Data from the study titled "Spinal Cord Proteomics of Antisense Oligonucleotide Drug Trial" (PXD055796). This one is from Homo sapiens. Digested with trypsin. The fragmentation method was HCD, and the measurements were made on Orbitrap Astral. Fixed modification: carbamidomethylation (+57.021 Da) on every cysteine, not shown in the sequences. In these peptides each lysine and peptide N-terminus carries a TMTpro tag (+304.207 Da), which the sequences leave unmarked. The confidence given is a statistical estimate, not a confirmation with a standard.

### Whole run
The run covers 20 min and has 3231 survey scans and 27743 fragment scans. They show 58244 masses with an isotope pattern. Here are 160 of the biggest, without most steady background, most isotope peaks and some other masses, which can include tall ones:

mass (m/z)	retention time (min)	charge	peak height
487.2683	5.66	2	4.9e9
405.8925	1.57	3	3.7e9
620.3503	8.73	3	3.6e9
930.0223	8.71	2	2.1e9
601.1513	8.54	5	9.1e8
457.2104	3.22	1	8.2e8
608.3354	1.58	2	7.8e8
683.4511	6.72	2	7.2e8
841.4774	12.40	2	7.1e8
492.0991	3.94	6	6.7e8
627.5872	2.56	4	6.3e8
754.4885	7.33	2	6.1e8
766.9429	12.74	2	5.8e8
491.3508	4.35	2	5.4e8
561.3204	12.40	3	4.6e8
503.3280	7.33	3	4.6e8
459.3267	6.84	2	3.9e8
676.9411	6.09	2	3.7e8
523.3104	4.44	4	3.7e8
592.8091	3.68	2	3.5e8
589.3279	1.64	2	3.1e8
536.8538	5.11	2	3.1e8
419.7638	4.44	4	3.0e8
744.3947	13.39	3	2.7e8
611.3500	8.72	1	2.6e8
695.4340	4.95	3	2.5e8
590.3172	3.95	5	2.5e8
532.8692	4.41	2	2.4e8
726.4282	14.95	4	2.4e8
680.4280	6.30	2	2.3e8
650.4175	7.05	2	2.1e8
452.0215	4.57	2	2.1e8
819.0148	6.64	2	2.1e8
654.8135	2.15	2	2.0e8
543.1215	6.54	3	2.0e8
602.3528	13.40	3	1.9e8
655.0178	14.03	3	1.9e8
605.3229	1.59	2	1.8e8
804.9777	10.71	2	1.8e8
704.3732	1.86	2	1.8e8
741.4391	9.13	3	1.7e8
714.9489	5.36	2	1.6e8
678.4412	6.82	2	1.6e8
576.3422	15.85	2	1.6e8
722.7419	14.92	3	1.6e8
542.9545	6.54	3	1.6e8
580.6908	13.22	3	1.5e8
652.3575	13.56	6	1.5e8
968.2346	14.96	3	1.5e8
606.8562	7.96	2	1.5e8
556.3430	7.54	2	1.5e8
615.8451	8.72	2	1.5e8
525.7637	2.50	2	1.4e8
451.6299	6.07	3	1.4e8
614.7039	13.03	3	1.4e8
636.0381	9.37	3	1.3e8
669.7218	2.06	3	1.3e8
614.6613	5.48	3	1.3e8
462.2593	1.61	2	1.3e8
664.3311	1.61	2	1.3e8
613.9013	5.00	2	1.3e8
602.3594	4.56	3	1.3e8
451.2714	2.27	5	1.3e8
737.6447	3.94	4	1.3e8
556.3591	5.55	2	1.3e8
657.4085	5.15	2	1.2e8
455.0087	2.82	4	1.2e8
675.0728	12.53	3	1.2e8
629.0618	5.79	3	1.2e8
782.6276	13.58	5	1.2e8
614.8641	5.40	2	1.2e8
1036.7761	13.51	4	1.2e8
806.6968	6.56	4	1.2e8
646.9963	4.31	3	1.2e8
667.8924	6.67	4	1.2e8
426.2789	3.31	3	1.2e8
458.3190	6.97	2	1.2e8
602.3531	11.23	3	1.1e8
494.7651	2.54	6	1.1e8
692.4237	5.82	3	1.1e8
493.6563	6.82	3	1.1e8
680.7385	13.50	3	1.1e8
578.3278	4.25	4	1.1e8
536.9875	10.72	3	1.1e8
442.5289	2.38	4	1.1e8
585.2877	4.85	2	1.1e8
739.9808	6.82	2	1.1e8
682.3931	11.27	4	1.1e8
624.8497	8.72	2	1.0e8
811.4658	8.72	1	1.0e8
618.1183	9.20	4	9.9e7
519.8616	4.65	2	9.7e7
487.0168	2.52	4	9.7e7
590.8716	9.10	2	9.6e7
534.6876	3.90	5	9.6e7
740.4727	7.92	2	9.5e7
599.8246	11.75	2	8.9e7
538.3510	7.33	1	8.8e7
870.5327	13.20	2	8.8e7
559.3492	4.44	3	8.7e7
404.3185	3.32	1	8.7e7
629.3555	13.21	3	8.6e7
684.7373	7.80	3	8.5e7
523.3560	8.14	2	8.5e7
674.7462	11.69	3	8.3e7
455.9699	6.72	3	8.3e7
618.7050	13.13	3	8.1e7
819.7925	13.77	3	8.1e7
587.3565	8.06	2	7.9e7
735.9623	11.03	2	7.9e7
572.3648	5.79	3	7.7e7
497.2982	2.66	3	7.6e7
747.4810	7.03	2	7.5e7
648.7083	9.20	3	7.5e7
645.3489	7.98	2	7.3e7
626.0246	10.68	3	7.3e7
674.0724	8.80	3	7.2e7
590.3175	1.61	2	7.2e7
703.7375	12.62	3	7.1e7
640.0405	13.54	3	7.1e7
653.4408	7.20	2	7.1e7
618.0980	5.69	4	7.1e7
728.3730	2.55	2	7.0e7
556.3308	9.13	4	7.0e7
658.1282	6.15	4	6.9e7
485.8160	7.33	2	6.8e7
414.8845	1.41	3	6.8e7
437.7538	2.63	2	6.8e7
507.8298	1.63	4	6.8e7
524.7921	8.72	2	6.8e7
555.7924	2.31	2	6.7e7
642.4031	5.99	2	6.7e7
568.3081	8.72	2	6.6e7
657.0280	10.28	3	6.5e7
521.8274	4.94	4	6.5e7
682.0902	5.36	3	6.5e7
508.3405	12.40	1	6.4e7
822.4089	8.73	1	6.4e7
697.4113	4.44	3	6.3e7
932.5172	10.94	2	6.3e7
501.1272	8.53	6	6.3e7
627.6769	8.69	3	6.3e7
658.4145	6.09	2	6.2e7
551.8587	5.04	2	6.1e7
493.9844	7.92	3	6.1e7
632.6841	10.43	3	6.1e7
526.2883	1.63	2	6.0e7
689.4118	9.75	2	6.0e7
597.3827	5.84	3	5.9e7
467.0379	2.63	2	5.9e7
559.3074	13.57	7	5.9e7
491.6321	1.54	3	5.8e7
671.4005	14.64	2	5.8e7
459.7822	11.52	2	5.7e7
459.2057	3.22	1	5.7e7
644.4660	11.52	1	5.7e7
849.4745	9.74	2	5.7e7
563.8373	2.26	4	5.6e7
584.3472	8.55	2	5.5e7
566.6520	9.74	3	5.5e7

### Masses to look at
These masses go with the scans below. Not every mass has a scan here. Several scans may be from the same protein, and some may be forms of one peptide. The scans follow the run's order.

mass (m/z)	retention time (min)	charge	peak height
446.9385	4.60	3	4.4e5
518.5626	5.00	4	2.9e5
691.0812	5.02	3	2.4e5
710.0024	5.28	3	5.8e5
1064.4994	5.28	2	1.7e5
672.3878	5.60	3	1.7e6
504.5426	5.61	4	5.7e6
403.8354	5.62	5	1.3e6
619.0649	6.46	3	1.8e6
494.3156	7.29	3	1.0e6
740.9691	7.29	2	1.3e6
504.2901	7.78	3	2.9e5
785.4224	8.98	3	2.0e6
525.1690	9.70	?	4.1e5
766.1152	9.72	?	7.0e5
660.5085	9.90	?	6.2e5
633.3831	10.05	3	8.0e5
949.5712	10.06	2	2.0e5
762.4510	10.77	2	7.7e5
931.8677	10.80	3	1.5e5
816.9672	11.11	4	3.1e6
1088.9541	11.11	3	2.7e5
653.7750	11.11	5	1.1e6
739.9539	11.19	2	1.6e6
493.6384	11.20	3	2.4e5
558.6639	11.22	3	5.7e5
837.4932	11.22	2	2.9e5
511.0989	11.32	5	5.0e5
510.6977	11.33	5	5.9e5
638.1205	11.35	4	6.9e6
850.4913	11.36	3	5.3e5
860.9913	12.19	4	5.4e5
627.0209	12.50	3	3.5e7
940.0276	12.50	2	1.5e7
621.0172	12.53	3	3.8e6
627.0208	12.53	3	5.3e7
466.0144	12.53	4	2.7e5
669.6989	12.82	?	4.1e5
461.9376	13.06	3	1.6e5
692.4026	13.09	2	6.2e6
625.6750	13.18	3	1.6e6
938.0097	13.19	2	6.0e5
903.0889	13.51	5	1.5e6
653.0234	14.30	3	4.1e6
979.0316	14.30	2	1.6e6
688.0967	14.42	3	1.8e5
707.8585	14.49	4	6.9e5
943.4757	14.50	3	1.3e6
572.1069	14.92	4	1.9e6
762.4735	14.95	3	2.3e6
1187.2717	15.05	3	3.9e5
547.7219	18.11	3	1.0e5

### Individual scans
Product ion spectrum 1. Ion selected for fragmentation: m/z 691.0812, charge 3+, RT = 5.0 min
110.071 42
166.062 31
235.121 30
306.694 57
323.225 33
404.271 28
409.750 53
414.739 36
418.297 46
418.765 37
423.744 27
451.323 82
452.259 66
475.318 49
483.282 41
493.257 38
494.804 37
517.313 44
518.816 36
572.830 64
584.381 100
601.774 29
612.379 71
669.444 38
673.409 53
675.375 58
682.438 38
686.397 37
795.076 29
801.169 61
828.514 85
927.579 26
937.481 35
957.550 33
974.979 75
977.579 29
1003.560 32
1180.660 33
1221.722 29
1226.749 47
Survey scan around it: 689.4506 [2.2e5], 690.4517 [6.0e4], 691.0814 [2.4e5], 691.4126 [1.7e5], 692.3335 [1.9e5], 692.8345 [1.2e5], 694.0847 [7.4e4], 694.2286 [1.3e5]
ID: IGHPHGLQVTYLK (prob. 99%)
From: Arf-GAP with dual PH domain-containing protein 1 (ADAP1, O75689)
Fragment assignments: {"y1+ +K": 451.323, "y4+ +TYL": 828.514, "y5+ +V": 927.579, "b1+ +I": 418.297, "b2+ +G": 475.318, "b3+ +H": 612.379, "b3++": 306.694, "b5++ +PH": 423.744, "b6++ +G": 452.259, "b8++ +LQ": 572.830, "b5-H2O++": 414.739, "a3+": 584.381, "Imm-H": 110.071}

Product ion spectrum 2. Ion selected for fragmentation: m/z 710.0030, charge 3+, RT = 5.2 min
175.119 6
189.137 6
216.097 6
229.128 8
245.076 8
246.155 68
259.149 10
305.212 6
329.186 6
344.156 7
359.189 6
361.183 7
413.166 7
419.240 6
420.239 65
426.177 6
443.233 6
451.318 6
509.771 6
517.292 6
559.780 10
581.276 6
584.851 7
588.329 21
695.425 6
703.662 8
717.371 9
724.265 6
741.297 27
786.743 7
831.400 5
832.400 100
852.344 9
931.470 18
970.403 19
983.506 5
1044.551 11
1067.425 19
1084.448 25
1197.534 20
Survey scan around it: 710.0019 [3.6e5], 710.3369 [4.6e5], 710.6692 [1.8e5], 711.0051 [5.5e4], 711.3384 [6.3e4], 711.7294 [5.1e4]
ID: DPAEDVINTQCGYDAR (prob. 99%)
From: Tetraspanin-5 (TSPAN5, P62079)
Fragment assignments: {"y1+ +R": 175.119, "y2+ +A": 246.155, "y3+ +D": 361.183, "y5+ +GY": 581.276, "y6+ +C": 741.297, "y8+ +TQ": 970.403, "y9+ +N": 1084.448, "y10+ +I": 1197.534, "b1+ +D": 420.239, "b2+ +P": 517.292, "b3+ +A": 588.329, "b4+ +E": 717.371, "b5+ +D": 832.400, "b6+ +V": 931.470, "b7+ +I": 1044.551, "y2-NH3+": 229.128, "y3-NH3+": 344.156, "y6-NH3+": 724.265, "y7-H2O++": 426.177, "y9-NH3+": 1067.425, "int. NT": 216.097, "int. ED": 245.076, "int. PAED": 413.166, "tag ion": 305.212}

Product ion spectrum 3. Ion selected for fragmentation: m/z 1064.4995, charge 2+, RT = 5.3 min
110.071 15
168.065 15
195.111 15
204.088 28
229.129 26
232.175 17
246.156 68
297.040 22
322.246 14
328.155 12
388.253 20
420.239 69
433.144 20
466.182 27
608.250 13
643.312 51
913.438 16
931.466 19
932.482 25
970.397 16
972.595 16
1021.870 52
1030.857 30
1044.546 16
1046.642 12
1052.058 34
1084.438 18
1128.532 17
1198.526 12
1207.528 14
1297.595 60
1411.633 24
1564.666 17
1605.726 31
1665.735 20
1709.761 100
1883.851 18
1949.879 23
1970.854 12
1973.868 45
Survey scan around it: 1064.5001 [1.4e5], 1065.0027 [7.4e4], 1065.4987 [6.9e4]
The same neutral mass as scan 2, at another charge and at about the same time. The peaks in common include scan 2's b1+, b6+, b7+, y2+, y8+ and y9+.
ID: DPAEDVINTQCGYDAR (prob. 90%)
From: Tetraspanin-5 (TSPAN5, P62079)
Fragment assignments: {"y2+ +AR": 246.156, "y8+": 970.397, "y9+ +N": 1084.438, "y12+ +DVI": 1411.633, "b1+ +D": 420.239, "b6+": 931.466, "b7+ +I": 1044.546, "y2-NH3+": 229.129}

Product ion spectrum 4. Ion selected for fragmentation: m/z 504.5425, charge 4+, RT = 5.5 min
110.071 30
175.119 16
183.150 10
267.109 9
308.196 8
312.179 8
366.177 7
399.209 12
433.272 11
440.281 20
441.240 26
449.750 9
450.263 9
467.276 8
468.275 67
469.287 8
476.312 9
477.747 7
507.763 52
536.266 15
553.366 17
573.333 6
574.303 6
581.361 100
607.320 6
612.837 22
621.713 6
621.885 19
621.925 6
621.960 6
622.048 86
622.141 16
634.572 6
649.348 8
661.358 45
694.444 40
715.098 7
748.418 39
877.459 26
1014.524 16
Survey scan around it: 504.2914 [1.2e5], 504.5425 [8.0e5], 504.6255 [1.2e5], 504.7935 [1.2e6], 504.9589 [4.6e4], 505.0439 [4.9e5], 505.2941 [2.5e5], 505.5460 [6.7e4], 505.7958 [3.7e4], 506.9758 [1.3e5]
ID: YLLPPIHEVIHSHR (prob. 99%)
From: Hyaluronan and proteoglycan link protein 2 (HAPLN2, Q9GZV7)
Fragment assignments: {"y1+ +R": 175.119, "y2+ +H": 312.179, "y3+ +S": 399.209, "y4+ +H": 536.266, "y5+ +I": 649.348, "y6+ +V": 748.418, "y7+ +E": 877.459, "y8+ +H": 1014.524, "y8++": 507.763, "y10++ +PI": 612.837, "y11++ +P": 661.358, "y11+++": 441.240, "b1+ +Y": 468.275, "b2+ +L": 581.361, "b3+ +L": 694.444, "a1+": 440.281, "a2+": 553.366, "int. HE": 267.109, "int. LPP": 308.196, "int. HEV": 366.177, "Imm-H": 110.071}

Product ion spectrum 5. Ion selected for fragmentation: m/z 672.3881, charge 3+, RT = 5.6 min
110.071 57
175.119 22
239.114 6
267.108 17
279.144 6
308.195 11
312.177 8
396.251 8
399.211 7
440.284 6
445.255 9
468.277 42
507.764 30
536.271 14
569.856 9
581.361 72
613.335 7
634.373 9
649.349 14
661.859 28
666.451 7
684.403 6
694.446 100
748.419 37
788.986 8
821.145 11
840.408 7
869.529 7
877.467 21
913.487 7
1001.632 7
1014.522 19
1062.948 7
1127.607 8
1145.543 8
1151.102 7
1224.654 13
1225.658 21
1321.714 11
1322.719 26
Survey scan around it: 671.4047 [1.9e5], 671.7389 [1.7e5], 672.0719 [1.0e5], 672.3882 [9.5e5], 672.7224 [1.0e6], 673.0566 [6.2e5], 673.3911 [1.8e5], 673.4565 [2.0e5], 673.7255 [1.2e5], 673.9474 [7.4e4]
Same neutral mass as scan 4, at another charge and at about the same time. Recurring here: scan 4's y2+, y3+, y4+, y5+, y6+, y7+, y8+ and y8++.
ID: YLLPPIHEVIHSHR (prob. 99%)
From: Hyaluronan and proteoglycan link protein 2 (HAPLN2, Q9GZV7)
Fragment assignments: {"y1+ +R": 175.119, "y2+ +H": 312.177, "y3+ +S": 399.211, "y4+ +H": 536.271, "y5+ +I": 649.349, "y6+ +V": 748.419, "y7+ +E": 877.467, "y8+ +H": 1014.522, "y8++": 507.764, "y9+ +I": 1127.607, "y10+ +P": 1224.654, "y11+ +P": 1321.714, "b1+ +Y": 468.277, "b2+ +L": 581.361, "b3+ +L": 694.446, "b6+ +PPI": 1001.632, "b7++ +H": 569.856, "b8++ +E": 634.373, "a1+": 440.284, "a3+": 666.451, "int. HE-CO": 239.114, "int. HE": 267.108, "int. LPP": 308.195, "int. PPIH": 445.255, "Imm-H": 110.071}

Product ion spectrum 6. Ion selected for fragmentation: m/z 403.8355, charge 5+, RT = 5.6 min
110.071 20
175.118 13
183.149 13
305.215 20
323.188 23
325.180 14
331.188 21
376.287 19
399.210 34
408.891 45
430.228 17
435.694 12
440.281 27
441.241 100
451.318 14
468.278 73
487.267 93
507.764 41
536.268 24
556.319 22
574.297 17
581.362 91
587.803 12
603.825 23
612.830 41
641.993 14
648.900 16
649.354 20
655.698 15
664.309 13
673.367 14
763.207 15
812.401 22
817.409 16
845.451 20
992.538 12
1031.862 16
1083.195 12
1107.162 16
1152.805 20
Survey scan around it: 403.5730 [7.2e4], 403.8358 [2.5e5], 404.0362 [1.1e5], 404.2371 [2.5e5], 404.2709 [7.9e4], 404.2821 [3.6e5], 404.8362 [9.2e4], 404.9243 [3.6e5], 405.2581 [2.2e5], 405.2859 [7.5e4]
The same neutral mass as scan 4, at another charge and at about the same time. Shared peaks include scan 4's b2+, y1+, y3+, y4+, y5+, y8++, y10++ and y11+++.
ID: YLLPPIHEVIHSHR (prob. 99%)
From: Hyaluronan and proteoglycan link protein 2 (HAPLN2, Q9GZV7)
Fragment assignments: {"y1+ +R": 175.118, "y3+ +SH": 399.210, "y4+ +H": 536.268, "y5+ +I": 649.354, "y5++": 325.180, "y8++ +HEV": 507.764, "y10++ +PI": 612.830, "y10+++": 408.891, "y11+++ +P": 441.241, "b1+ +Y": 468.278, "b2+ +L": 581.362, "y7-H2O++": 430.228, "y10-H2O++": 603.825, "a1+": 440.281, "int. PPIHE": 574.297, "int. PPIHEV": 673.367, "Imm-H": 110.071, "tag ion": 305.215}

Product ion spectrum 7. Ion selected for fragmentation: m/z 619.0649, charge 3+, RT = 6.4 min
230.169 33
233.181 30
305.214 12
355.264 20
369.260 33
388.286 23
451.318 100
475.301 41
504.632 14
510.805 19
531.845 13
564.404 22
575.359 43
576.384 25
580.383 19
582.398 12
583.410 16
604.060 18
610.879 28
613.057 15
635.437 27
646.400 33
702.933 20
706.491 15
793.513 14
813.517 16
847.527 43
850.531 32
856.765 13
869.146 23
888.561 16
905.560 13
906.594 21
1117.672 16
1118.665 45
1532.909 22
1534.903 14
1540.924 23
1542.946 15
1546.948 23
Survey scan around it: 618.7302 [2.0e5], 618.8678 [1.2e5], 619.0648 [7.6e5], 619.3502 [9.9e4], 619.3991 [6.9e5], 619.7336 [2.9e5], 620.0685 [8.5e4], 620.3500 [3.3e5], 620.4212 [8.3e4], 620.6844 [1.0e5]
ID: KPDLSAALK (prob. 99%)
From: Neurofilament light polypeptide (NEFL, P07196)
Fragment assignments: {"y1+ +K": 451.318, "y2+ +L": 564.404, "y3+ +A": 635.437, "y4+ +A": 706.491, "y5+ +S": 793.513, "y6+ +L": 906.594, "y8+ +PD": 1118.665, "b1++ +K": 369.260, "b3++ +PD": 475.301, "b4++ +L": 531.845, "b5++ +S": 575.359, "b6++ +A": 610.879, "b7++ +A": 646.400, "b8++ +L": 702.933, "parent-H2O+++": 613.057, "tag ion": 305.214}

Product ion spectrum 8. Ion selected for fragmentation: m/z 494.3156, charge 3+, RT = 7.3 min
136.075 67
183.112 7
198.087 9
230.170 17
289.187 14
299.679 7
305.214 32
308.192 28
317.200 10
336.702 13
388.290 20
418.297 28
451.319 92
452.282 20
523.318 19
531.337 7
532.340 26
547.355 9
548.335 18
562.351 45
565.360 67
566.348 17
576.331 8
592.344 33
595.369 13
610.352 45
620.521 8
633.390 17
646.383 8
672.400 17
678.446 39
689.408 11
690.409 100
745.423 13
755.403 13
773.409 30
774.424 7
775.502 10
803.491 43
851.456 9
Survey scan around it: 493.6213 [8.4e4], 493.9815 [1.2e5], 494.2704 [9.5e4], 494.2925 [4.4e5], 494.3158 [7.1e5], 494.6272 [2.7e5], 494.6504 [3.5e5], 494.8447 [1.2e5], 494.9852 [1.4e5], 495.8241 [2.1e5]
ID: LNTGILNK (prob. 99%)
From: DNA topoisomerase 1 (TOP1, P11387)
Fragment assignments: {"y1+ +K": 451.319, "y2+ +N": 565.360, "y3+ +L": 678.446, "b1+ +L": 418.297, "b2+ +N": 532.340, "b3+ +T": 633.390, "b4+ +G": 690.409, "b5+ +I": 803.491, "y2-NH3+": 548.335, "y7-H2O++": 523.318, "b4-H2O+": 672.400, "a5+": 775.502, "tag ion": 305.214}

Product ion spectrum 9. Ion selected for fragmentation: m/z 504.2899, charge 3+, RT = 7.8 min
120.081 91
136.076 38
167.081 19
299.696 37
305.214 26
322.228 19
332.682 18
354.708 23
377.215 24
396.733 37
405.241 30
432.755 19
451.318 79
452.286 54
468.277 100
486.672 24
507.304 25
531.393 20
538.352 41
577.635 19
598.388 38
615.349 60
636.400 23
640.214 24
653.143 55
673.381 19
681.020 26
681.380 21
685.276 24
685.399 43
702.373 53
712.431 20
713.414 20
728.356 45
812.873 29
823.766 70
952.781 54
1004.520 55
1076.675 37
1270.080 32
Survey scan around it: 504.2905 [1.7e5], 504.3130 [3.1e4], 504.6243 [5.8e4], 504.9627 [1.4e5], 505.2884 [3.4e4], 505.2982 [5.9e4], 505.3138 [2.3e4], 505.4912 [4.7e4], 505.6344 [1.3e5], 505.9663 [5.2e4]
ID: YFSPNFK (prob. 99%)
From: Phosphatidylinositol 3,4,5-trisphosphate 3-phosphatase and dual-specificity protein phosphatase PTEN (PTEN, P60484)
Fragment assignments: {"y1+ +K": 451.318, "y2+ +F": 598.388, "y2++": 299.696, "y3+ +N": 712.431, "y4++ +P": 405.241, "b1+ +Y": 468.277, "b2+ +F": 615.349, "b3+ +S": 702.373, "y4-NH3++": 396.733, "Imm-F": 120.081, "Imm-Y": 136.076, "tag ion": 305.214}

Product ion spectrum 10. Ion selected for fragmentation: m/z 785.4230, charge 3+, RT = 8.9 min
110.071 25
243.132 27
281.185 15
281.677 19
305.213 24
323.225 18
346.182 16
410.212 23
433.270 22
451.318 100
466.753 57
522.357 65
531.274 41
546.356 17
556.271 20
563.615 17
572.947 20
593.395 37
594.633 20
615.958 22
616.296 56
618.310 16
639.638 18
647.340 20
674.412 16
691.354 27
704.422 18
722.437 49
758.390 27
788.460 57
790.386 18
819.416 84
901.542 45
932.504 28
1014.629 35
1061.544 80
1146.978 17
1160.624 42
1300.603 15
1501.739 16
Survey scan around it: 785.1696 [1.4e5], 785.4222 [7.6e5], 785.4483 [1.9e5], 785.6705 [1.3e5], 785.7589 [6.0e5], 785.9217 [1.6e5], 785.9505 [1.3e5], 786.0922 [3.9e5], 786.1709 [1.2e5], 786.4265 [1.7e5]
ID: QEEQIEVEETIEAAK (prob. 99%)
From: Neurofilament light polypeptide (NEFL, P07196)
Fragment assignments: {"y1+ +K": 451.318, "y2+ +A": 522.357, "y3+ +A": 593.395, "y4+ +E": 722.437, "b1+ +Q": 433.270, "b3+ +EE": 691.354, "b4+ +Q": 819.416, "b5+ +I": 932.504, "b6+ +E": 1061.544, "b7+ +V": 1160.624, "y4-H2O+": 704.422, "b10-H2O+": 1501.739, "int. IE": 243.132, "tag ion": 305.213}

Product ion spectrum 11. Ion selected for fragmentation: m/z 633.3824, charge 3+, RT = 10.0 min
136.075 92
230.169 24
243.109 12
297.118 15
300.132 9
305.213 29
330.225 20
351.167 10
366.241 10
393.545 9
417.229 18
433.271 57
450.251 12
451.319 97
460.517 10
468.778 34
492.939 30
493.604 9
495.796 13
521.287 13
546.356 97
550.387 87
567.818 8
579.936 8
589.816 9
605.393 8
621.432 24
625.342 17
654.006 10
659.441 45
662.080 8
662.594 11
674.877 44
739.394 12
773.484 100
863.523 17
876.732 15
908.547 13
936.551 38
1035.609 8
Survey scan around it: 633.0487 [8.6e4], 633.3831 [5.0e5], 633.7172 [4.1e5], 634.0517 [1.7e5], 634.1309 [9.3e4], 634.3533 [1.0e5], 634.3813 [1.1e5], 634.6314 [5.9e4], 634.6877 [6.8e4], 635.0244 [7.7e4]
ID: QILNYVNQAVK (prob. 99%)
From: Rho guanine nucleotide exchange factor 12 (ARHGEF12, Q9NZN5)
Fragment assignments: {"y1+ +K": 451.319, "y2+ +V": 550.387, "y3+ +A": 621.432, "y5+ +NQ": 863.523, "b1+ +Q": 433.271, "b2+ +I": 546.356, "b3+ +L": 659.441, "b4+ +N": 773.484, "b5+ +Y": 936.551, "b6+ +V": 1035.609, "a5+": 908.547, "int. NQ": 243.109, "Imm-Y": 136.075, "tag ion": 305.213}

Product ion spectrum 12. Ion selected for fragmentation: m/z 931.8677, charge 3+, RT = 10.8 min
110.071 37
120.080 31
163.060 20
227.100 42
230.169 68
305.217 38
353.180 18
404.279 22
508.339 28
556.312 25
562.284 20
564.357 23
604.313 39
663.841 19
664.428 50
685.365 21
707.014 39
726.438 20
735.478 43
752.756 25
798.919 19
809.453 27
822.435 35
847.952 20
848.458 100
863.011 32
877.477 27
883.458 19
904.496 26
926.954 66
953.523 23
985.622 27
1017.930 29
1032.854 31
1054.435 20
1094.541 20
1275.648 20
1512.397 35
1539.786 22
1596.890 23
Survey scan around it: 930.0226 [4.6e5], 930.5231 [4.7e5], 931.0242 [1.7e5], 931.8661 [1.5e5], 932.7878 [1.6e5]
ID: KWDTCAPEVILHAVGGK (prob. 90%)
From: 3'(2'),5'-bisphosphate nucleotidase 1 (BPNT1, O95861)
Fragment assignments: {"y2+ +GK": 508.339, "y4+ +VG": 664.428, "y5+ +A": 735.478, "y7+ +LH": 985.622, "b8++": 798.919, "b9++ +V": 848.458, "Imm-H": 110.071, "tag ion": 305.217}

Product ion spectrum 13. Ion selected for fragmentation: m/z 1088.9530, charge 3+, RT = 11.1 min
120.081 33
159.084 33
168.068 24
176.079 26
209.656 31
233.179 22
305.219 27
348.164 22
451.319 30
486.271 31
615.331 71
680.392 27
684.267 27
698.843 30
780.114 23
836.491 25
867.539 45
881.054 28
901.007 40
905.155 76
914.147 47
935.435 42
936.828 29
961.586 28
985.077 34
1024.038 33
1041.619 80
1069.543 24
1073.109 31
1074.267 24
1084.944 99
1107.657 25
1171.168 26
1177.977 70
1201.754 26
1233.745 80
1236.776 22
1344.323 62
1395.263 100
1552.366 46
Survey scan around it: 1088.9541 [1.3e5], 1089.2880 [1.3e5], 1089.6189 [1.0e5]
ID: EKPKPTPDYLMQLMNDK (prob. 90%)
From: KH domain-containing RNA-binding protein QKI (QKI, Q96PU8)
Fragment assignments: {"y1+ +K": 451.319, "y3+ +ND": 680.392, "b9++": 985.077, "b10++ +L": 1041.619, "b12++ +MQ": 1171.168}

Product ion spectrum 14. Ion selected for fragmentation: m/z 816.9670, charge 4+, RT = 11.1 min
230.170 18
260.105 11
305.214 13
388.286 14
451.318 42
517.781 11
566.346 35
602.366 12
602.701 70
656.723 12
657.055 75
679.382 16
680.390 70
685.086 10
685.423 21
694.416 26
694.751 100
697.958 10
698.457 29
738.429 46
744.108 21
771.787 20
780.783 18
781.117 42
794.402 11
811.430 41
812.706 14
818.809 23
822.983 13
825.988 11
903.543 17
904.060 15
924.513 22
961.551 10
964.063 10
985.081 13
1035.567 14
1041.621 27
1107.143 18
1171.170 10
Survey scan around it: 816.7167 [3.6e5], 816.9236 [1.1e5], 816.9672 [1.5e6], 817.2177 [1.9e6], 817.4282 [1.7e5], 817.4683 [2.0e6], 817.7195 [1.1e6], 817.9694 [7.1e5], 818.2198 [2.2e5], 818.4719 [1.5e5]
The same neutral mass as scan 13, in a different charge state and at about the same time. Recurring here: scan 13's b9++, b10++, b12++, y1+ and y3+.
ID: EKPKPTPDYLMQLMNDK (prob. 99%)
From: KH domain-containing RNA-binding protein QKI (QKI, Q96PU8)
Fragment assignments: {"y1+ +K": 451.318, "y2+ +D": 566.346, "y3+ +N": 680.390, "y4+ +M": 811.430, "y5+ +L": 924.513, "b4++": 698.457, "b8++": 903.543, "b8+++": 602.701, "b9++ +Y": 985.081, "b9+++": 657.055, "b10++ +L": 1041.621, "b10+++": 694.751, "b11++ +M": 1107.143, "b11+++": 738.429, "b12++ +Q": 1171.170, "b12+++": 781.117, "b13+++ +L": 818.809, "y4-NH3+": 794.402, "y6-H2O++": 517.781, "parent-NH3++++": 812.706, "int. MQ": 260.105, "tag ion": 305.214}

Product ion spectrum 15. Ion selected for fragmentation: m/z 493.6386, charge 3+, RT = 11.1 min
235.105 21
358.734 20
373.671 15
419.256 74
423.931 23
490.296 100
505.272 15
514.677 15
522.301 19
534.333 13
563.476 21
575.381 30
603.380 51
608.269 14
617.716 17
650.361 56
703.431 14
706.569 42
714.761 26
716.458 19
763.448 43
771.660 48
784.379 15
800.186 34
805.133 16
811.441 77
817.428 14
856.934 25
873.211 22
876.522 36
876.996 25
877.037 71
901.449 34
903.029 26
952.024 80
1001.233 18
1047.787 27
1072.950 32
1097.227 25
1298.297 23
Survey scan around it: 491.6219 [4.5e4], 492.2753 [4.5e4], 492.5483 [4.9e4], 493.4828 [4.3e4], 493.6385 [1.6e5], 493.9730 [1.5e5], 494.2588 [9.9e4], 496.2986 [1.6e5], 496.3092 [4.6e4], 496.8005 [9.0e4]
ID: NAIIIQSFIR (prob. 99%)
From: Ubiquitin-protein ligase E3C (UBE3C, Q15386)
Fragment assignments: {"y4+": 522.301, "y5+ +Q": 650.361, "y6+ +I": 763.448, "y7+ +I": 876.522, "b1+ +N": 419.256, "b2+ +A": 490.296, "b3+ +I": 603.380, "b4+ +I": 716.458, "y4-NH3+": 505.272, "a3+": 575.381}

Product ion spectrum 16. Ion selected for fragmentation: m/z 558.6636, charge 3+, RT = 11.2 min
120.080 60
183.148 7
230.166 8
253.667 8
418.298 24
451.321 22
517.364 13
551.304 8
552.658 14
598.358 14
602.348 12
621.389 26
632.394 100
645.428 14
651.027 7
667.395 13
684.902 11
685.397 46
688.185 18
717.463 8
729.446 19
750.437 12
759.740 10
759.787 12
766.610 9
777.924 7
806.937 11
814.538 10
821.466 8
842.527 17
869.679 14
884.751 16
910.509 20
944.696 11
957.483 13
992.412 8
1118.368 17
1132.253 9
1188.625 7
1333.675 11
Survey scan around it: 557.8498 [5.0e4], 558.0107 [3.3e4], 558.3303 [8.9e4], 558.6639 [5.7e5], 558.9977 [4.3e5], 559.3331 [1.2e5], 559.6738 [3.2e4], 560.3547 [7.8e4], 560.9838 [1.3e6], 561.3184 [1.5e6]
ID: LVDPLFSM(ox)K (prob. 99%)
From: Glucosamine-6-phosphate deaminase 2 (GNPDA2, Q8TDQ7)
Fragment assignments: {"y1+ +K": 451.321, "y2+ +M(ox)": 598.358, "y3+ +S": 685.397, "b1+ +L": 418.298, "b2+ +V": 517.364, "b3+ +D": 632.394, "b4+ +P": 729.446, "b5+ +L": 842.527, "y3-CH4SO+": 621.389, "a5+": 814.538, "parent-H2O+++": 552.658, "Imm-F": 120.080}

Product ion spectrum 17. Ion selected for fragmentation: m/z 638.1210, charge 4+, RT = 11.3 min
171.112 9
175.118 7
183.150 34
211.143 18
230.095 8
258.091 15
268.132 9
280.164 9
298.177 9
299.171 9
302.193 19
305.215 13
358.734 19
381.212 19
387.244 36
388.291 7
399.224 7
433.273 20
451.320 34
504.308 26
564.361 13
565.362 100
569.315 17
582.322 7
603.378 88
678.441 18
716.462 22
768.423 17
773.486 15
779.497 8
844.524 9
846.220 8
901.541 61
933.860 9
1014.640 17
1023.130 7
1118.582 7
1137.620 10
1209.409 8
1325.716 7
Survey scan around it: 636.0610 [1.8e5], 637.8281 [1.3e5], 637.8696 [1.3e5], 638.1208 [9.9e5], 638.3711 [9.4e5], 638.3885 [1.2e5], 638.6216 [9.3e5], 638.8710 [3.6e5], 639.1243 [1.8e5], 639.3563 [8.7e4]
ID: QAVLGAGLPISTPCTTINK (prob. 99%)
From: Acetyl-CoA acetyltransferase, mitochondrial (ACAT1, P24752)
Fragment assignments: {"y1+ +K": 451.320, "y2+ +N": 565.362, "y3+ +I": 678.441, "y4+ +T": 779.497, "y7+ +PCT": 1137.620, "y7++": 569.315, "y9+ +ST": 1325.716, "y11++ +PI": 768.423, "b1+ +Q": 433.273, "b2+ +A": 504.308, "b3+ +V": 603.378, "b4+ +L": 716.462, "b5+ +G": 773.486, "b6+ +A": 844.524, "b7+ +G": 901.541, "b8+ +L": 1014.640, "int. AV": 171.112, "int. LP-CO": 183.150, "int. LP": 211.143, "int. PC-CO": 230.095, "int. PC": 258.091, "int. PIS-H2O": 280.164, "int. PIS": 298.177, "int. LGAG": 299.171, "int. PIST": 399.224, "tag ion": 305.215}

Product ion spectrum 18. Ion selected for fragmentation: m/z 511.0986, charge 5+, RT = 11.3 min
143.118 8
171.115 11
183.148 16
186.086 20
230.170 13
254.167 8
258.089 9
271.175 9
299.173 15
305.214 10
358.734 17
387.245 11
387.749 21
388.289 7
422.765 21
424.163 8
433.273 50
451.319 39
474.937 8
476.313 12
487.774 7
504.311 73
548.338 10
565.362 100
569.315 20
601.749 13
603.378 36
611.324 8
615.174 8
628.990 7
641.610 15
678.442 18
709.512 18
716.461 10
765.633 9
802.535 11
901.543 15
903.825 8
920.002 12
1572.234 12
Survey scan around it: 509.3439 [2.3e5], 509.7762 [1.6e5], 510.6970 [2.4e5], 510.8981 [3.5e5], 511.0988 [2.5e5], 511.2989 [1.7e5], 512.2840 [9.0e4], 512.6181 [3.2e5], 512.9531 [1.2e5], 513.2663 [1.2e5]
ID: QAVLGAGLPISTPCTTINK with an M+2 precursor (prob. 99%)
From: Acetyl-CoA acetyltransferase, mitochondrial (ACAT1, P24752)
Fragment assignments: {"y1+ +K": 451.319, "y2+ +N": 565.362, "y3+ +I": 678.442, "y7++": 569.315, "b1+ +Q": 433.273, "b2+ +A": 504.311, "b3+ +V": 603.378, "b4+ +L": 716.461, "b7+ +GAG": 901.543, "y2-NH3+": 548.338, "y8-NH3++": 611.324, "a2+": 476.313, "int. GAG": 186.086, "int. PC": 258.089, "int. LGAG": 299.173, "tag ion": 305.214}

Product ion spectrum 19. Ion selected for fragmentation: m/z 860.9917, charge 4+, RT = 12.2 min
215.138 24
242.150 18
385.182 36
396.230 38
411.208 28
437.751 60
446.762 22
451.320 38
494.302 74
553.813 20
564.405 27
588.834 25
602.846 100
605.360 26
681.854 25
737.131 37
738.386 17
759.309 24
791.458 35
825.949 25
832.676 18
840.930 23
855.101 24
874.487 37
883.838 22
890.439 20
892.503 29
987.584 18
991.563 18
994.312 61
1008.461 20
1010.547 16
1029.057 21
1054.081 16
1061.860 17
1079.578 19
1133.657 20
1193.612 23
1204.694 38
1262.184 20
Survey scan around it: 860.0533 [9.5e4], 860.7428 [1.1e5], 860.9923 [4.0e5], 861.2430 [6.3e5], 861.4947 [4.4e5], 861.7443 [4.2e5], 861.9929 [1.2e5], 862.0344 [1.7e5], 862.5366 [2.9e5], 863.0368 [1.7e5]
ID: QTASVTLQAIAAQNAAVQAVNAHSNILK (prob. 90%)
From: MICOS complex subunit MIC60 (IMMT, Q16891)
Fragment assignments: {"y1+ +K": 451.320, "y2+ +L": 564.405, "y16++": 991.563, "b3+ +QTA": 605.360, "b5+ +SV": 791.458, "b6+ +T": 892.503, "b8+ +LQ": 1133.657, "b9+ +A": 1204.694, "y18-NH3++": 1054.081, "b6-H2O+": 874.487, "b7-H2O+": 987.584, "int. AAV": 242.150, "int. AAQN": 385.182}

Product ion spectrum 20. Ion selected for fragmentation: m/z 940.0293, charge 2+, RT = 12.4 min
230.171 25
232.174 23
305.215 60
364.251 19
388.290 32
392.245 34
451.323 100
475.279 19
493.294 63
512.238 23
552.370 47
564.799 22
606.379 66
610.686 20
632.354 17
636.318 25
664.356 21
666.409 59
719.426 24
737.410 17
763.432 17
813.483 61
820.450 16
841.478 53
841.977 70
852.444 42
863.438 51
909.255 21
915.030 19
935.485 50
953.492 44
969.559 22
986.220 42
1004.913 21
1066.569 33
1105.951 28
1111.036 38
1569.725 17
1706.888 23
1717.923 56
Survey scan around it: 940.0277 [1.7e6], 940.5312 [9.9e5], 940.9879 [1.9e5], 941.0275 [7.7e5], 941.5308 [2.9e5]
ID: STLMDTLFNTK (prob. 99%)
From: Septin-11 (SEPTIN11, Q9NVA2) (or a close relative)
Fragment assignments: {"y1+ +K": 451.323, "y2+ +T": 552.370, "y3+ +N": 666.409, "y4+ +F": 813.483, "b1+ +S": 392.245, "b2+ +T": 493.294, "b3+ +L": 606.379, "b4+ +M": 737.410, "b5+ +D": 852.444, "b6+ +T": 953.492, "b7+ +L": 1066.569, "b2-H2O+": 475.279, "b6-H2O+": 935.485, "a1+": 364.251, "tag ion": 305.215}

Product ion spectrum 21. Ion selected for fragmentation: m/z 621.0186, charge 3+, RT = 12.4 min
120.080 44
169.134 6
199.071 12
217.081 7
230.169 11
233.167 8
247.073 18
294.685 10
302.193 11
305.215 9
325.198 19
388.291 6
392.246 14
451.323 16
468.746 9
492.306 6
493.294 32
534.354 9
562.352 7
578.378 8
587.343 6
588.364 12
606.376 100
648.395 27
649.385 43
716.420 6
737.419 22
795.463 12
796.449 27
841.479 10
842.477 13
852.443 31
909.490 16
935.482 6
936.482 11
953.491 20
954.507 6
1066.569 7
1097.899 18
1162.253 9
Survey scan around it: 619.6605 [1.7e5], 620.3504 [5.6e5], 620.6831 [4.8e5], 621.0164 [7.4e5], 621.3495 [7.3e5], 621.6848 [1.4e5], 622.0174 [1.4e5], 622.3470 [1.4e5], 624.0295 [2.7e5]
Relative to scan 20, the neutral mass is about 18.01 Da lighter. The peaks in common include that scan's b1+, b2+, b3+, b4+, b5+, b6+, b7+ and y1+. Moved by the same mass: that scan's y2+ to 534.354, y3+ to 648.395, y4+ to 795.463.
ID: STLMDTLFNT(-h2o)K (prob. 90%)
From: Septin-11 (SEPTIN11, Q9NVA2) (or a close relative)
Fragment assignments: {"y1+ +K": 451.323, "y2+ +T(-h2o)": 534.354, "y3+ +N": 648.395, "y4+ +F": 795.463, "b1+ +S": 392.246, "b2+ +T": 493.294, "b3+ +L": 606.376, "b4+ +M": 737.419, "b5+ +D": 852.443, "b6+ +T": 953.491, "b7+ +L": 1066.569, "b3-H2O+": 588.364, "b6-H2O+": 935.482, "a3+": 578.378, "int. DT-H2O": 199.071, "int. DT": 217.081, "int. MD": 247.073, "Imm-F": 120.080, "tag ion": 305.215}

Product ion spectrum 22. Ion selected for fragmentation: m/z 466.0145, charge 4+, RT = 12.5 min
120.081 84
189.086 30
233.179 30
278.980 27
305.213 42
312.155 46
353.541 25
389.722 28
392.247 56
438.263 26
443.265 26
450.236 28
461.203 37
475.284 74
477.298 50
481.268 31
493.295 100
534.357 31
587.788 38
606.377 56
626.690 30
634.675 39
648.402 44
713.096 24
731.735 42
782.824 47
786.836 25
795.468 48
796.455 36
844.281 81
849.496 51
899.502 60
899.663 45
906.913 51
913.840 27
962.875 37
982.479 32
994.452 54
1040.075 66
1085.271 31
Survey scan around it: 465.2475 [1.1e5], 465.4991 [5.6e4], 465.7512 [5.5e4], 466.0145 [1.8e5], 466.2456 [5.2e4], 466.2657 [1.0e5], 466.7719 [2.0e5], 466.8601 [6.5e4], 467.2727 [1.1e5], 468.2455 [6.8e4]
Same neutral mass as scan 21, in a different charge state and at about the same time. Shared peaks include scan 21's b1+, b2+, b3+, y2+, y3+ and y4+.
ID: STLMDTLFNT(-h2o)K (prob. 90%)
From: Septin-11 (SEPTIN11, Q9NVA2) (or a close relative)
Fragment assignments: {"y2+ +T(-h2o)K": 534.357, "y3+ +N": 648.402, "y4+ +F": 795.468, "b1+ +S": 392.247, "b2+ +T": 493.295, "b3+ +L": 606.377, "y4-NH3++": 389.722, "b2-H2O+": 475.284, "int. TLMD": 461.203, "Imm-F": 120.081, "tag ion": 305.213}

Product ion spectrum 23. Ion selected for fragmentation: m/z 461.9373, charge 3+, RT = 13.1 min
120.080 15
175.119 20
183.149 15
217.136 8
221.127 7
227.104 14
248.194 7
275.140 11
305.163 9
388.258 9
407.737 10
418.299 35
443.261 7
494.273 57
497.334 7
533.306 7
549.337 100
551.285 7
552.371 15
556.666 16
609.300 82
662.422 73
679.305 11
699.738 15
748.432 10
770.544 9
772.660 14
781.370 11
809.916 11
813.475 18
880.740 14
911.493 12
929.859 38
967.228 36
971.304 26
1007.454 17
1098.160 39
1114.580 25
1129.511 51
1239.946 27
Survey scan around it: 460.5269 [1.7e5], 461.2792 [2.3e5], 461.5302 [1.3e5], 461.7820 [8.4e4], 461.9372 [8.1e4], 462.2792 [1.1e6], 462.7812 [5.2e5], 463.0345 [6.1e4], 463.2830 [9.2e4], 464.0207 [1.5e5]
ID: LMLLDATFR (prob. 99%)
From: Neutral cholesterol ester hydrolase 1 (NCEH1, Q6PIU2)
Fragment assignments: {"y1+ +R": 175.119, "y4+ +ATF": 494.273, "y5+ +D": 609.300, "b1+ +L": 418.299, "b2+ +M": 549.337, "b3+ +L": 662.422, "y2-NH3+": 305.163, "Imm-F": 120.080}

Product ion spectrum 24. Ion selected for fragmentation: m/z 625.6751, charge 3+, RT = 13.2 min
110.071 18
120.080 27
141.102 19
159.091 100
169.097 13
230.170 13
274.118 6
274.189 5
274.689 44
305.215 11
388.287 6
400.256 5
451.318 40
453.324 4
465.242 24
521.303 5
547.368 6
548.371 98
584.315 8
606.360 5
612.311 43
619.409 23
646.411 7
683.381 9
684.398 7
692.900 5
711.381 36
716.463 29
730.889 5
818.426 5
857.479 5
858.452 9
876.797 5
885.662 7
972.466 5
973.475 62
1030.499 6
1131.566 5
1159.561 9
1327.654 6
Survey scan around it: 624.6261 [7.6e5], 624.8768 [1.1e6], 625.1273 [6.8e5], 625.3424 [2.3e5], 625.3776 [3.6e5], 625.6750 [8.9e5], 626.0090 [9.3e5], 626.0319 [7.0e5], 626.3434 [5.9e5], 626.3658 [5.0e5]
ID: CFVFDWPAPK (prob. 99%)
From: Guanylate-binding protein 2 (GBP2, P32456)
Fragment assignments: {"y1+ +K": 451.318, "y2+ +P": 548.371, "y2++": 274.689, "y3+ +A": 619.409, "y4+ +P": 716.463, "b1+ +C": 465.242, "b2+ +F": 612.311, "b3+ +V": 711.381, "b4+ +F": 858.452, "b5+ +D": 973.475, "b6+ +W": 1159.561, "b8+ +PA": 1327.654, "a2+": 584.315, "a3+": 683.381, "a6+": 1131.566, "int. PA-CO": 141.102, "int. PA": 169.097, "Imm-F": 120.080, "Imm-W": 159.091, "tag ion": 305.215}

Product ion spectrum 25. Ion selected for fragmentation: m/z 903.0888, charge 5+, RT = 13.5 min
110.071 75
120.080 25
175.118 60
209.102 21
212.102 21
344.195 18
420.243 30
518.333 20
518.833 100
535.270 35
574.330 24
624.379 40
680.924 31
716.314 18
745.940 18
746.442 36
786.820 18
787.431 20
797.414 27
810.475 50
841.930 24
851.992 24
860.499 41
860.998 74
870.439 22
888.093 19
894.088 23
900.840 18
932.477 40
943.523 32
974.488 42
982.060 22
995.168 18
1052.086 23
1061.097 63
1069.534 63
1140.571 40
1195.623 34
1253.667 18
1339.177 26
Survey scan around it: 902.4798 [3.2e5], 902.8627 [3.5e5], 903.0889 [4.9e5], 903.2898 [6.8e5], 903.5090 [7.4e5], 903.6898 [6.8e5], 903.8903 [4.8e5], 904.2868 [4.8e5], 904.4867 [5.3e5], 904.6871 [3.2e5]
ID: DAIKPNLMQTLEGTPVFVHAGPFANIAHGNSSIIADR with an M+1 precursor (prob. 99%)
From: C-1-tetrahydrofolate synthase, cytoplasmic (MTHFD1, P11586)
Fragment assignments: {"y1+ +R": 175.118, "y9+": 932.477, "y10+ +H": 1069.534, "y10++": 535.270, "y11+ +A": 1140.571, "y12+ +I": 1253.667, "y16++": 841.930, "y17++ +G": 870.439, "y19++ +HA": 974.488, "y23++": 1195.623, "y23+++": 797.414, "y26++ +EGT": 1339.177, "b1+ +D": 420.243, "b4++ +AIK": 518.833, "b6++ +PN": 624.379, "b7++ +L": 680.924, "b8++ +M": 746.442, "b9++ +Q": 810.475, "b10++ +T": 860.998, "b12++ +LE": 982.060, "b14++ +GT": 1061.097, "b19+++": 900.840, "b21+++ +AG": 943.523, "b10-H2O++": 851.992, "b14-H2O++": 1052.086, "int. HA": 209.102, "int. PN": 212.102, "int. PVF": 344.195, "Imm-H": 110.071, "Imm-F": 120.080}

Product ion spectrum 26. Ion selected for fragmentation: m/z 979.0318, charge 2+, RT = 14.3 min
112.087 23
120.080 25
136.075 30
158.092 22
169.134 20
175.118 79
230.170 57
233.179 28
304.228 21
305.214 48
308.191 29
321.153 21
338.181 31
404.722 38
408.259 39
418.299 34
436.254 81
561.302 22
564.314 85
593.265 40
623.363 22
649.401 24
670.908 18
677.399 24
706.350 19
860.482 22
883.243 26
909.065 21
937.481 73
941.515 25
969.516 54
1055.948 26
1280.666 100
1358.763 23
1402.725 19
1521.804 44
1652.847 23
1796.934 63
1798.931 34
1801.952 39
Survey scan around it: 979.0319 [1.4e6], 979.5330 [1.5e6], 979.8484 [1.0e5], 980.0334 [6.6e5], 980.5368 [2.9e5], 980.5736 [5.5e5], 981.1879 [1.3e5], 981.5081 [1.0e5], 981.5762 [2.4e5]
ID: MQLMELAILNGTYR (prob. 90%)
From: KH domain-containing RNA-binding protein QKI (QKI, Q96PU8)
Fragment assignments: {"y1+ +R": 175.118, "y2+ +Y": 338.181, "y11+": 1280.666, "y13+ +QL": 1521.804, "b1+ +M": 436.254, "b2+ +Q": 564.314, "b3+ +L": 677.399, "b5+ +ME": 937.481, "y1-NH3+": 158.092, "y2-NH3+": 321.153, "y5-NH3+": 593.265, "y6-NH3+": 706.350, "a1+": 408.259, "a3+": 649.401, "Imm-R-NH3": 112.087, "Imm-Y": 136.075, "tag ion": 305.214}

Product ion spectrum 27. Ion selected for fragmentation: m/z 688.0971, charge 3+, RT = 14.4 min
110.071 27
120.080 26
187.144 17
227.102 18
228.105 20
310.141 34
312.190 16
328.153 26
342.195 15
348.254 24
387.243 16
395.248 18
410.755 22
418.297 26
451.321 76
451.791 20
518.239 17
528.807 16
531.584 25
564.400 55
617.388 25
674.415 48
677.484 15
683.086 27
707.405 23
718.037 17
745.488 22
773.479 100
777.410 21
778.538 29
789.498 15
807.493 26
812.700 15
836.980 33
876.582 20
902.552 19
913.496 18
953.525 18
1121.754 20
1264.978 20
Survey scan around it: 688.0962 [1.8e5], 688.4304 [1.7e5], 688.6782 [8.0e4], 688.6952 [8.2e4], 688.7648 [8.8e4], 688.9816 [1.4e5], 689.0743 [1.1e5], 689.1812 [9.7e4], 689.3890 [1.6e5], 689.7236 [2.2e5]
ID: LQAGVPETIATLLK (prob. 99%)
From: Phospholipid-transporting ATPase IB (ATP8A2, Q9NTI2)
Fragment assignments: {"y1+ +K": 451.321, "y2+ +L": 564.400, "y3+ +L": 677.484, "y4+ +T": 778.538, "b1+ +L": 418.297, "b3+ +QA": 617.388, "b4+ +G": 674.415, "b5+ +V": 773.479, "a5+": 745.488}

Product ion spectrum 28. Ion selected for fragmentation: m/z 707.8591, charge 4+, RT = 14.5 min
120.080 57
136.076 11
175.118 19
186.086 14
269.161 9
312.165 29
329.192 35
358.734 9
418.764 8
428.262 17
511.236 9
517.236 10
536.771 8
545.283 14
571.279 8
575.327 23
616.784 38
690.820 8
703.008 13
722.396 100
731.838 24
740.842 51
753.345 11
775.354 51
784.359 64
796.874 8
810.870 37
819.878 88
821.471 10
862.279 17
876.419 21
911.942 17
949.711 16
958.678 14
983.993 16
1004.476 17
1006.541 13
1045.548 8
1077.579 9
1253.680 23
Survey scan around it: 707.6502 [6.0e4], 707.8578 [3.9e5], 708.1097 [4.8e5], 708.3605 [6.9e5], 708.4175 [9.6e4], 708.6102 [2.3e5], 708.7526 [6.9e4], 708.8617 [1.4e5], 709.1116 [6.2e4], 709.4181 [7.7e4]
ID: DRYDAFCFTSALAGQVFFVPGR (prob. 99%)
From: Hyaluronan and proteoglycan link protein 2 (HAPLN2, Q9GZV7)
Fragment assignments: {"y1+ +R": 175.118, "y3+ +PG": 329.192, "y4+ +V": 428.262, "y5+ +F": 575.327, "y6+ +F": 722.396, "y7+ +V": 821.471, "y9+ +GQ": 1006.541, "y10+ +A": 1077.579, "b6++": 536.771, "b7++ +C": 616.784, "b9++ +FT": 740.842, "b10++ +S": 784.359, "b11++ +A": 819.878, "b12++ +L": 876.419, "b13++ +A": 911.942, "b15++ +GQ": 1004.476, "y3-NH3+": 312.165, "b9-H2O++": 731.838, "b10-H2O++": 775.354, "b11-H2O++": 810.870, "int. GQ": 186.086, "Imm-F": 120.080, "Imm-Y": 136.076}

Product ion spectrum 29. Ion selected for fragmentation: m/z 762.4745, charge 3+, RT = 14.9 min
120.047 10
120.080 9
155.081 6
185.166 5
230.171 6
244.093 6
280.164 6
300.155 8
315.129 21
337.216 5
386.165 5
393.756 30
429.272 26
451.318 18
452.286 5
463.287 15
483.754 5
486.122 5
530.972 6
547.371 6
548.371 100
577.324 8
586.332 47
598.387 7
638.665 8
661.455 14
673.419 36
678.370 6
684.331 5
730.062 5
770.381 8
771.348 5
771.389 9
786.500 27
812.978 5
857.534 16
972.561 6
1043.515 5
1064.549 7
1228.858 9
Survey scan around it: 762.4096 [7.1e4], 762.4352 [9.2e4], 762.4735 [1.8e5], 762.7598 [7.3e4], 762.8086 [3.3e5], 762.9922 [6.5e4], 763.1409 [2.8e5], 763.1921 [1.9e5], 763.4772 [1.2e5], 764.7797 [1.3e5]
ID: SAPLIADQAVLQLLPK (prob. 99%)
From: Neutral cholesterol ester hydrolase 1 (NCEH1, Q6PIU2)
Fragment assignments: {"y1+ +K": 451.318, "y2+ +P": 548.371, "y3+ +L": 661.455, "b2+ +SA": 463.287, "b4+ +PL": 673.419, "b5+ +I": 786.500, "b6+ +A": 857.534, "b7+ +D": 972.561, "int. DQ": 244.093, "int. IAD": 300.155, "int. ADQ": 315.129, "int. ADQA": 386.165, "int. QLLP": 452.286}

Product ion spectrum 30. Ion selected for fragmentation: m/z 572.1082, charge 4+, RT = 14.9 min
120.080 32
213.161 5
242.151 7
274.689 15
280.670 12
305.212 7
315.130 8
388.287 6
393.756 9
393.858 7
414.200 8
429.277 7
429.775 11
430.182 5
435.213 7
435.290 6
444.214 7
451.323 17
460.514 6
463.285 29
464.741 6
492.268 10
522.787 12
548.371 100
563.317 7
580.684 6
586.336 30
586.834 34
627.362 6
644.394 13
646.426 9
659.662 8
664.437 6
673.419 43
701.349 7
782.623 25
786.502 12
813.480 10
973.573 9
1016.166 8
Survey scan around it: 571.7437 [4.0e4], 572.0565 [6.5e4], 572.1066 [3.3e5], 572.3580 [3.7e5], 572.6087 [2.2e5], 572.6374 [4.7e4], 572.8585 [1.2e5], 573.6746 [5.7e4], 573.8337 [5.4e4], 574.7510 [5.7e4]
Same neutral mass as scan 29, at another charge and at about the same time. Recurring here: that scan's b2+, b4+, b5+, y1+ and y2+.
ID: SAPLIADQAVLQLLPK (prob. 90%)
From: Neutral cholesterol ester hydrolase 1 (NCEH1, Q6PIU2)
Fragment assignments: {"y1+ +K": 451.323, "y2+ +P": 548.371, "y2++": 274.689, "b2+ +SA": 463.285, "b4+ +PL": 673.419, "b5+ +I": 786.502, "a2+": 435.290, "int. ADQ": 315.130, "int. DQAV": 414.200, "tag ion": 305.212}

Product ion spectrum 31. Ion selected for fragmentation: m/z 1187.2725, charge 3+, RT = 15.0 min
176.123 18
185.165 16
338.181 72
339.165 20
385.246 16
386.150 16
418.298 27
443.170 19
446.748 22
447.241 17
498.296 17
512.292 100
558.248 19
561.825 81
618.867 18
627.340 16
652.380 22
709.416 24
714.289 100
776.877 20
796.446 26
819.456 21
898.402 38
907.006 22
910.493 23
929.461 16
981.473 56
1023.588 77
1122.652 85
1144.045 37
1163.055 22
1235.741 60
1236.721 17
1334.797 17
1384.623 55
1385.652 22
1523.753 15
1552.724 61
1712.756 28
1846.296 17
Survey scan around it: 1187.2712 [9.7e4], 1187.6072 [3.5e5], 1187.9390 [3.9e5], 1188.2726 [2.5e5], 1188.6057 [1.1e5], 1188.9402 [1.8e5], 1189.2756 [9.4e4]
ID: LYQSNLVLVSAINGACPAGGCLVALTCDYR (prob. 90%)
From: Enoyl-CoA delta isomerase 1, mitochondrial (ECI1, P42126)
Fragment assignments: {"y2+ +YR": 338.181, "y5+ +TCD": 714.289, "y7+ +AL": 898.402, "y12+": 1384.623, "y14+ +PA": 1552.724, "y14++": 776.877, "y15+ +C": 1712.756, "y22++": 1163.055, "b1+ +L": 418.298, "b3+ +YQ": 709.416, "b4+ +S": 796.446, "b5+ +N": 910.493, "b6+ +L": 1023.588, "b7+ +V": 1122.652, "b8+ +L": 1235.741, "b9+ +V": 1334.797, "int. VALT": 385.246, "int. GACP": 386.150, "int. PAGGC": 443.170}

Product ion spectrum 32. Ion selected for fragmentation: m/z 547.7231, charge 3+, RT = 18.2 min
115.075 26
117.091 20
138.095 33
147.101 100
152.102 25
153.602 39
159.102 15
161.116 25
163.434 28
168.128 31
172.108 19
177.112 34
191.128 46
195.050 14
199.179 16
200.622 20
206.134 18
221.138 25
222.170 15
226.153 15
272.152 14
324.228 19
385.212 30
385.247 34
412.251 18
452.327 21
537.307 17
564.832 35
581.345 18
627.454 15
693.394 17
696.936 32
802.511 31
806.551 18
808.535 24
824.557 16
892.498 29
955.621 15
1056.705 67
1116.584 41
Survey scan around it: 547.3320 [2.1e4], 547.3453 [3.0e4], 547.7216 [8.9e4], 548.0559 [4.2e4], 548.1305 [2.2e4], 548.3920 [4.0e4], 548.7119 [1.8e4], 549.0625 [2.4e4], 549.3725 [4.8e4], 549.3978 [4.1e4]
ID: unidentified

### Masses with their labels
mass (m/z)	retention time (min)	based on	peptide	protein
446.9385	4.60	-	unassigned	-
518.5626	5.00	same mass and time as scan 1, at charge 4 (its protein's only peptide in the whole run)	IGHPHGLQVTYLK	ADAP1 (rests on one peptide)
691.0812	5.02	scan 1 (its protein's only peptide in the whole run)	IGHPHGLQVTYLK	ADAP1 (rests on one peptide)
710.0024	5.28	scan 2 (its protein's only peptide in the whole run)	DPAEDVINTQCGYDAR	TSPAN5 (rests on one peptide)
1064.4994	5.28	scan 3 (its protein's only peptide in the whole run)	DPAEDVINTQCGYDAR	TSPAN5 (rests on one peptide)
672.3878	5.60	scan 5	YLLPPIHEVIHSHR	HAPLN2
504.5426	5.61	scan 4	YLLPPIHEVIHSHR	HAPLN2
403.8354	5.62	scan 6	YLLPPIHEVIHSHR	HAPLN2
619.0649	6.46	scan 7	KPDLSAALK	NEFL
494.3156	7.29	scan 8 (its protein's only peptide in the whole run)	LNTGILNK	TOP1 (rests on one peptide)
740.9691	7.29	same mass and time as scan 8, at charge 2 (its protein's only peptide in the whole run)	LNTGILNK	TOP1 (rests on one peptide)
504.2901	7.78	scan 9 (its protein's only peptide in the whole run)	YFSPNFK	PTEN (rests on one peptide)
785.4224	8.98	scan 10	QEEQIEVEETIEAAK	NEFL
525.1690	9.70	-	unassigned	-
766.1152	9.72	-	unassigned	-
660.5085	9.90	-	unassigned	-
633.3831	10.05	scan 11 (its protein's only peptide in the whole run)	QILNYVNQAVK	ARHGEF12 (rests on one peptide)
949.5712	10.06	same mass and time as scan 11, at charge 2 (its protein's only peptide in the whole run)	QILNYVNQAVK	ARHGEF12 (rests on one peptide)
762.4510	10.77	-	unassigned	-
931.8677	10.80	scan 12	KWDTCAPEVILHAVGGK	BPNT1
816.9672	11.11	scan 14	EKPKPTPDYLMQLMNDK	QKI
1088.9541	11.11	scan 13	EKPKPTPDYLMQLMNDK	QKI
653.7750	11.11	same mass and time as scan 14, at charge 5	EKPKPTPDYLMQLMNDK	QKI
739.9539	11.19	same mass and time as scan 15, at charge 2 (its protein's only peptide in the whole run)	NAIIIQSFIR	UBE3C (rests on one peptide)
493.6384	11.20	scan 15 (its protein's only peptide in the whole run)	NAIIIQSFIR	UBE3C (rests on one peptide)
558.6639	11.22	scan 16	LVDPLFSM(ox)K	GNPDA2
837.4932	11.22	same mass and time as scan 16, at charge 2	LVDPLFSM(ox)K	GNPDA2
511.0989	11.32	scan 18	QAVLGAGLPISTPCTTINK with an M+2 precursor	ACAT1
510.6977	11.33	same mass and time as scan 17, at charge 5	QAVLGAGLPISTPCTTINK	ACAT1
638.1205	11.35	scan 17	QAVLGAGLPISTPCTTINK	ACAT1
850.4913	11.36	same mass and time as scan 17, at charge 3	QAVLGAGLPISTPCTTINK	ACAT1
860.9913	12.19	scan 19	QTASVTLQAIAAQNAAVQAVNAHSNILK	IMMT
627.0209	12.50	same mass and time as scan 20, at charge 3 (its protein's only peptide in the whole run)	STLMDTLFNTK	SEPTIN11 (or a close relative) (rests on one peptide)
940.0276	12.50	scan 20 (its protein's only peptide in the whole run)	STLMDTLFNTK	SEPTIN11 (or a close relative) (rests on one peptide)
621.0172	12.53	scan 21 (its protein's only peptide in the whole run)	STLMDTLFNT(-h2o)K	SEPTIN11 (or a close relative) (rests on one peptide)
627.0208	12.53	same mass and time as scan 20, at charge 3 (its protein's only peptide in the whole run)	STLMDTLFNTK	SEPTIN11 (or a close relative) (rests on one peptide)
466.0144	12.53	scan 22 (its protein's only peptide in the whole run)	STLMDTLFNT(-h2o)K	SEPTIN11 (or a close relative) (rests on one peptide)
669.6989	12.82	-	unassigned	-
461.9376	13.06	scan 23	LMLLDATFR	NCEH1
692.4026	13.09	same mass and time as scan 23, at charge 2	LMLLDATFR	NCEH1
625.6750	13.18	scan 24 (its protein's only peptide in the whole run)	CFVFDWPAPK	GBP2 (rests on one peptide)
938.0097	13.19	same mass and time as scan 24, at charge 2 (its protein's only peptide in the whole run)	CFVFDWPAPK	GBP2 (rests on one peptide)
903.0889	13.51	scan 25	DAIKPNLMQTLEGTPVFVHAGPFANIAHGNSSIIADR with an M+1 precursor	MTHFD1
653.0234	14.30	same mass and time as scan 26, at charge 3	MQLMELAILNGTYR	QKI
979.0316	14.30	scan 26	MQLMELAILNGTYR	QKI
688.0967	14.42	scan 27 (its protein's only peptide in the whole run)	LQAGVPETIATLLK	ATP8A2 (rests on one peptide)
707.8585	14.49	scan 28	DRYDAFCFTSALAGQVFFVPGR	HAPLN2
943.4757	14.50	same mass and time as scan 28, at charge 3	DRYDAFCFTSALAGQVFFVPGR	HAPLN2
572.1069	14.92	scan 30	SAPLIADQAVLQLLPK	NCEH1
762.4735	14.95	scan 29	SAPLIADQAVLQLLPK	NCEH1
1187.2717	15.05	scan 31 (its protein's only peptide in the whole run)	LYQSNLVLVSAINGACPAGGCLVALTCDYR	ECI1 (rests on one peptide)
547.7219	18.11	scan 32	unassigned	-

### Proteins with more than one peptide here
- Scans 4, 5, 6 and 28: 2 peptides of Hyaluronan and proteoglycan link protein 2 (HAPLN2, Q9GZV7). These scans cover residues 36-49 and 234-255 of its 340 residues.
- Scans 7 and 10: 2 peptides of Neurofilament light polypeptide (NEFL, P07196). These scans cover residues 251-259 and 448-462 of its 543 residues.
- Scans 13, 14 and 26: 2 peptides of KH domain-containing RNA-binding protein QKI (QKI, Q96PU8). These scans cover residues 9-25 and 192-205 of its 341 residues.
- Scans 23, 29 and 30: 2 peptides of Neutral cholesterol ester hydrolase 1 (NCEH1, Q6PIU2). These scans cover residues 33-41 and 324-339 of its 408 residues.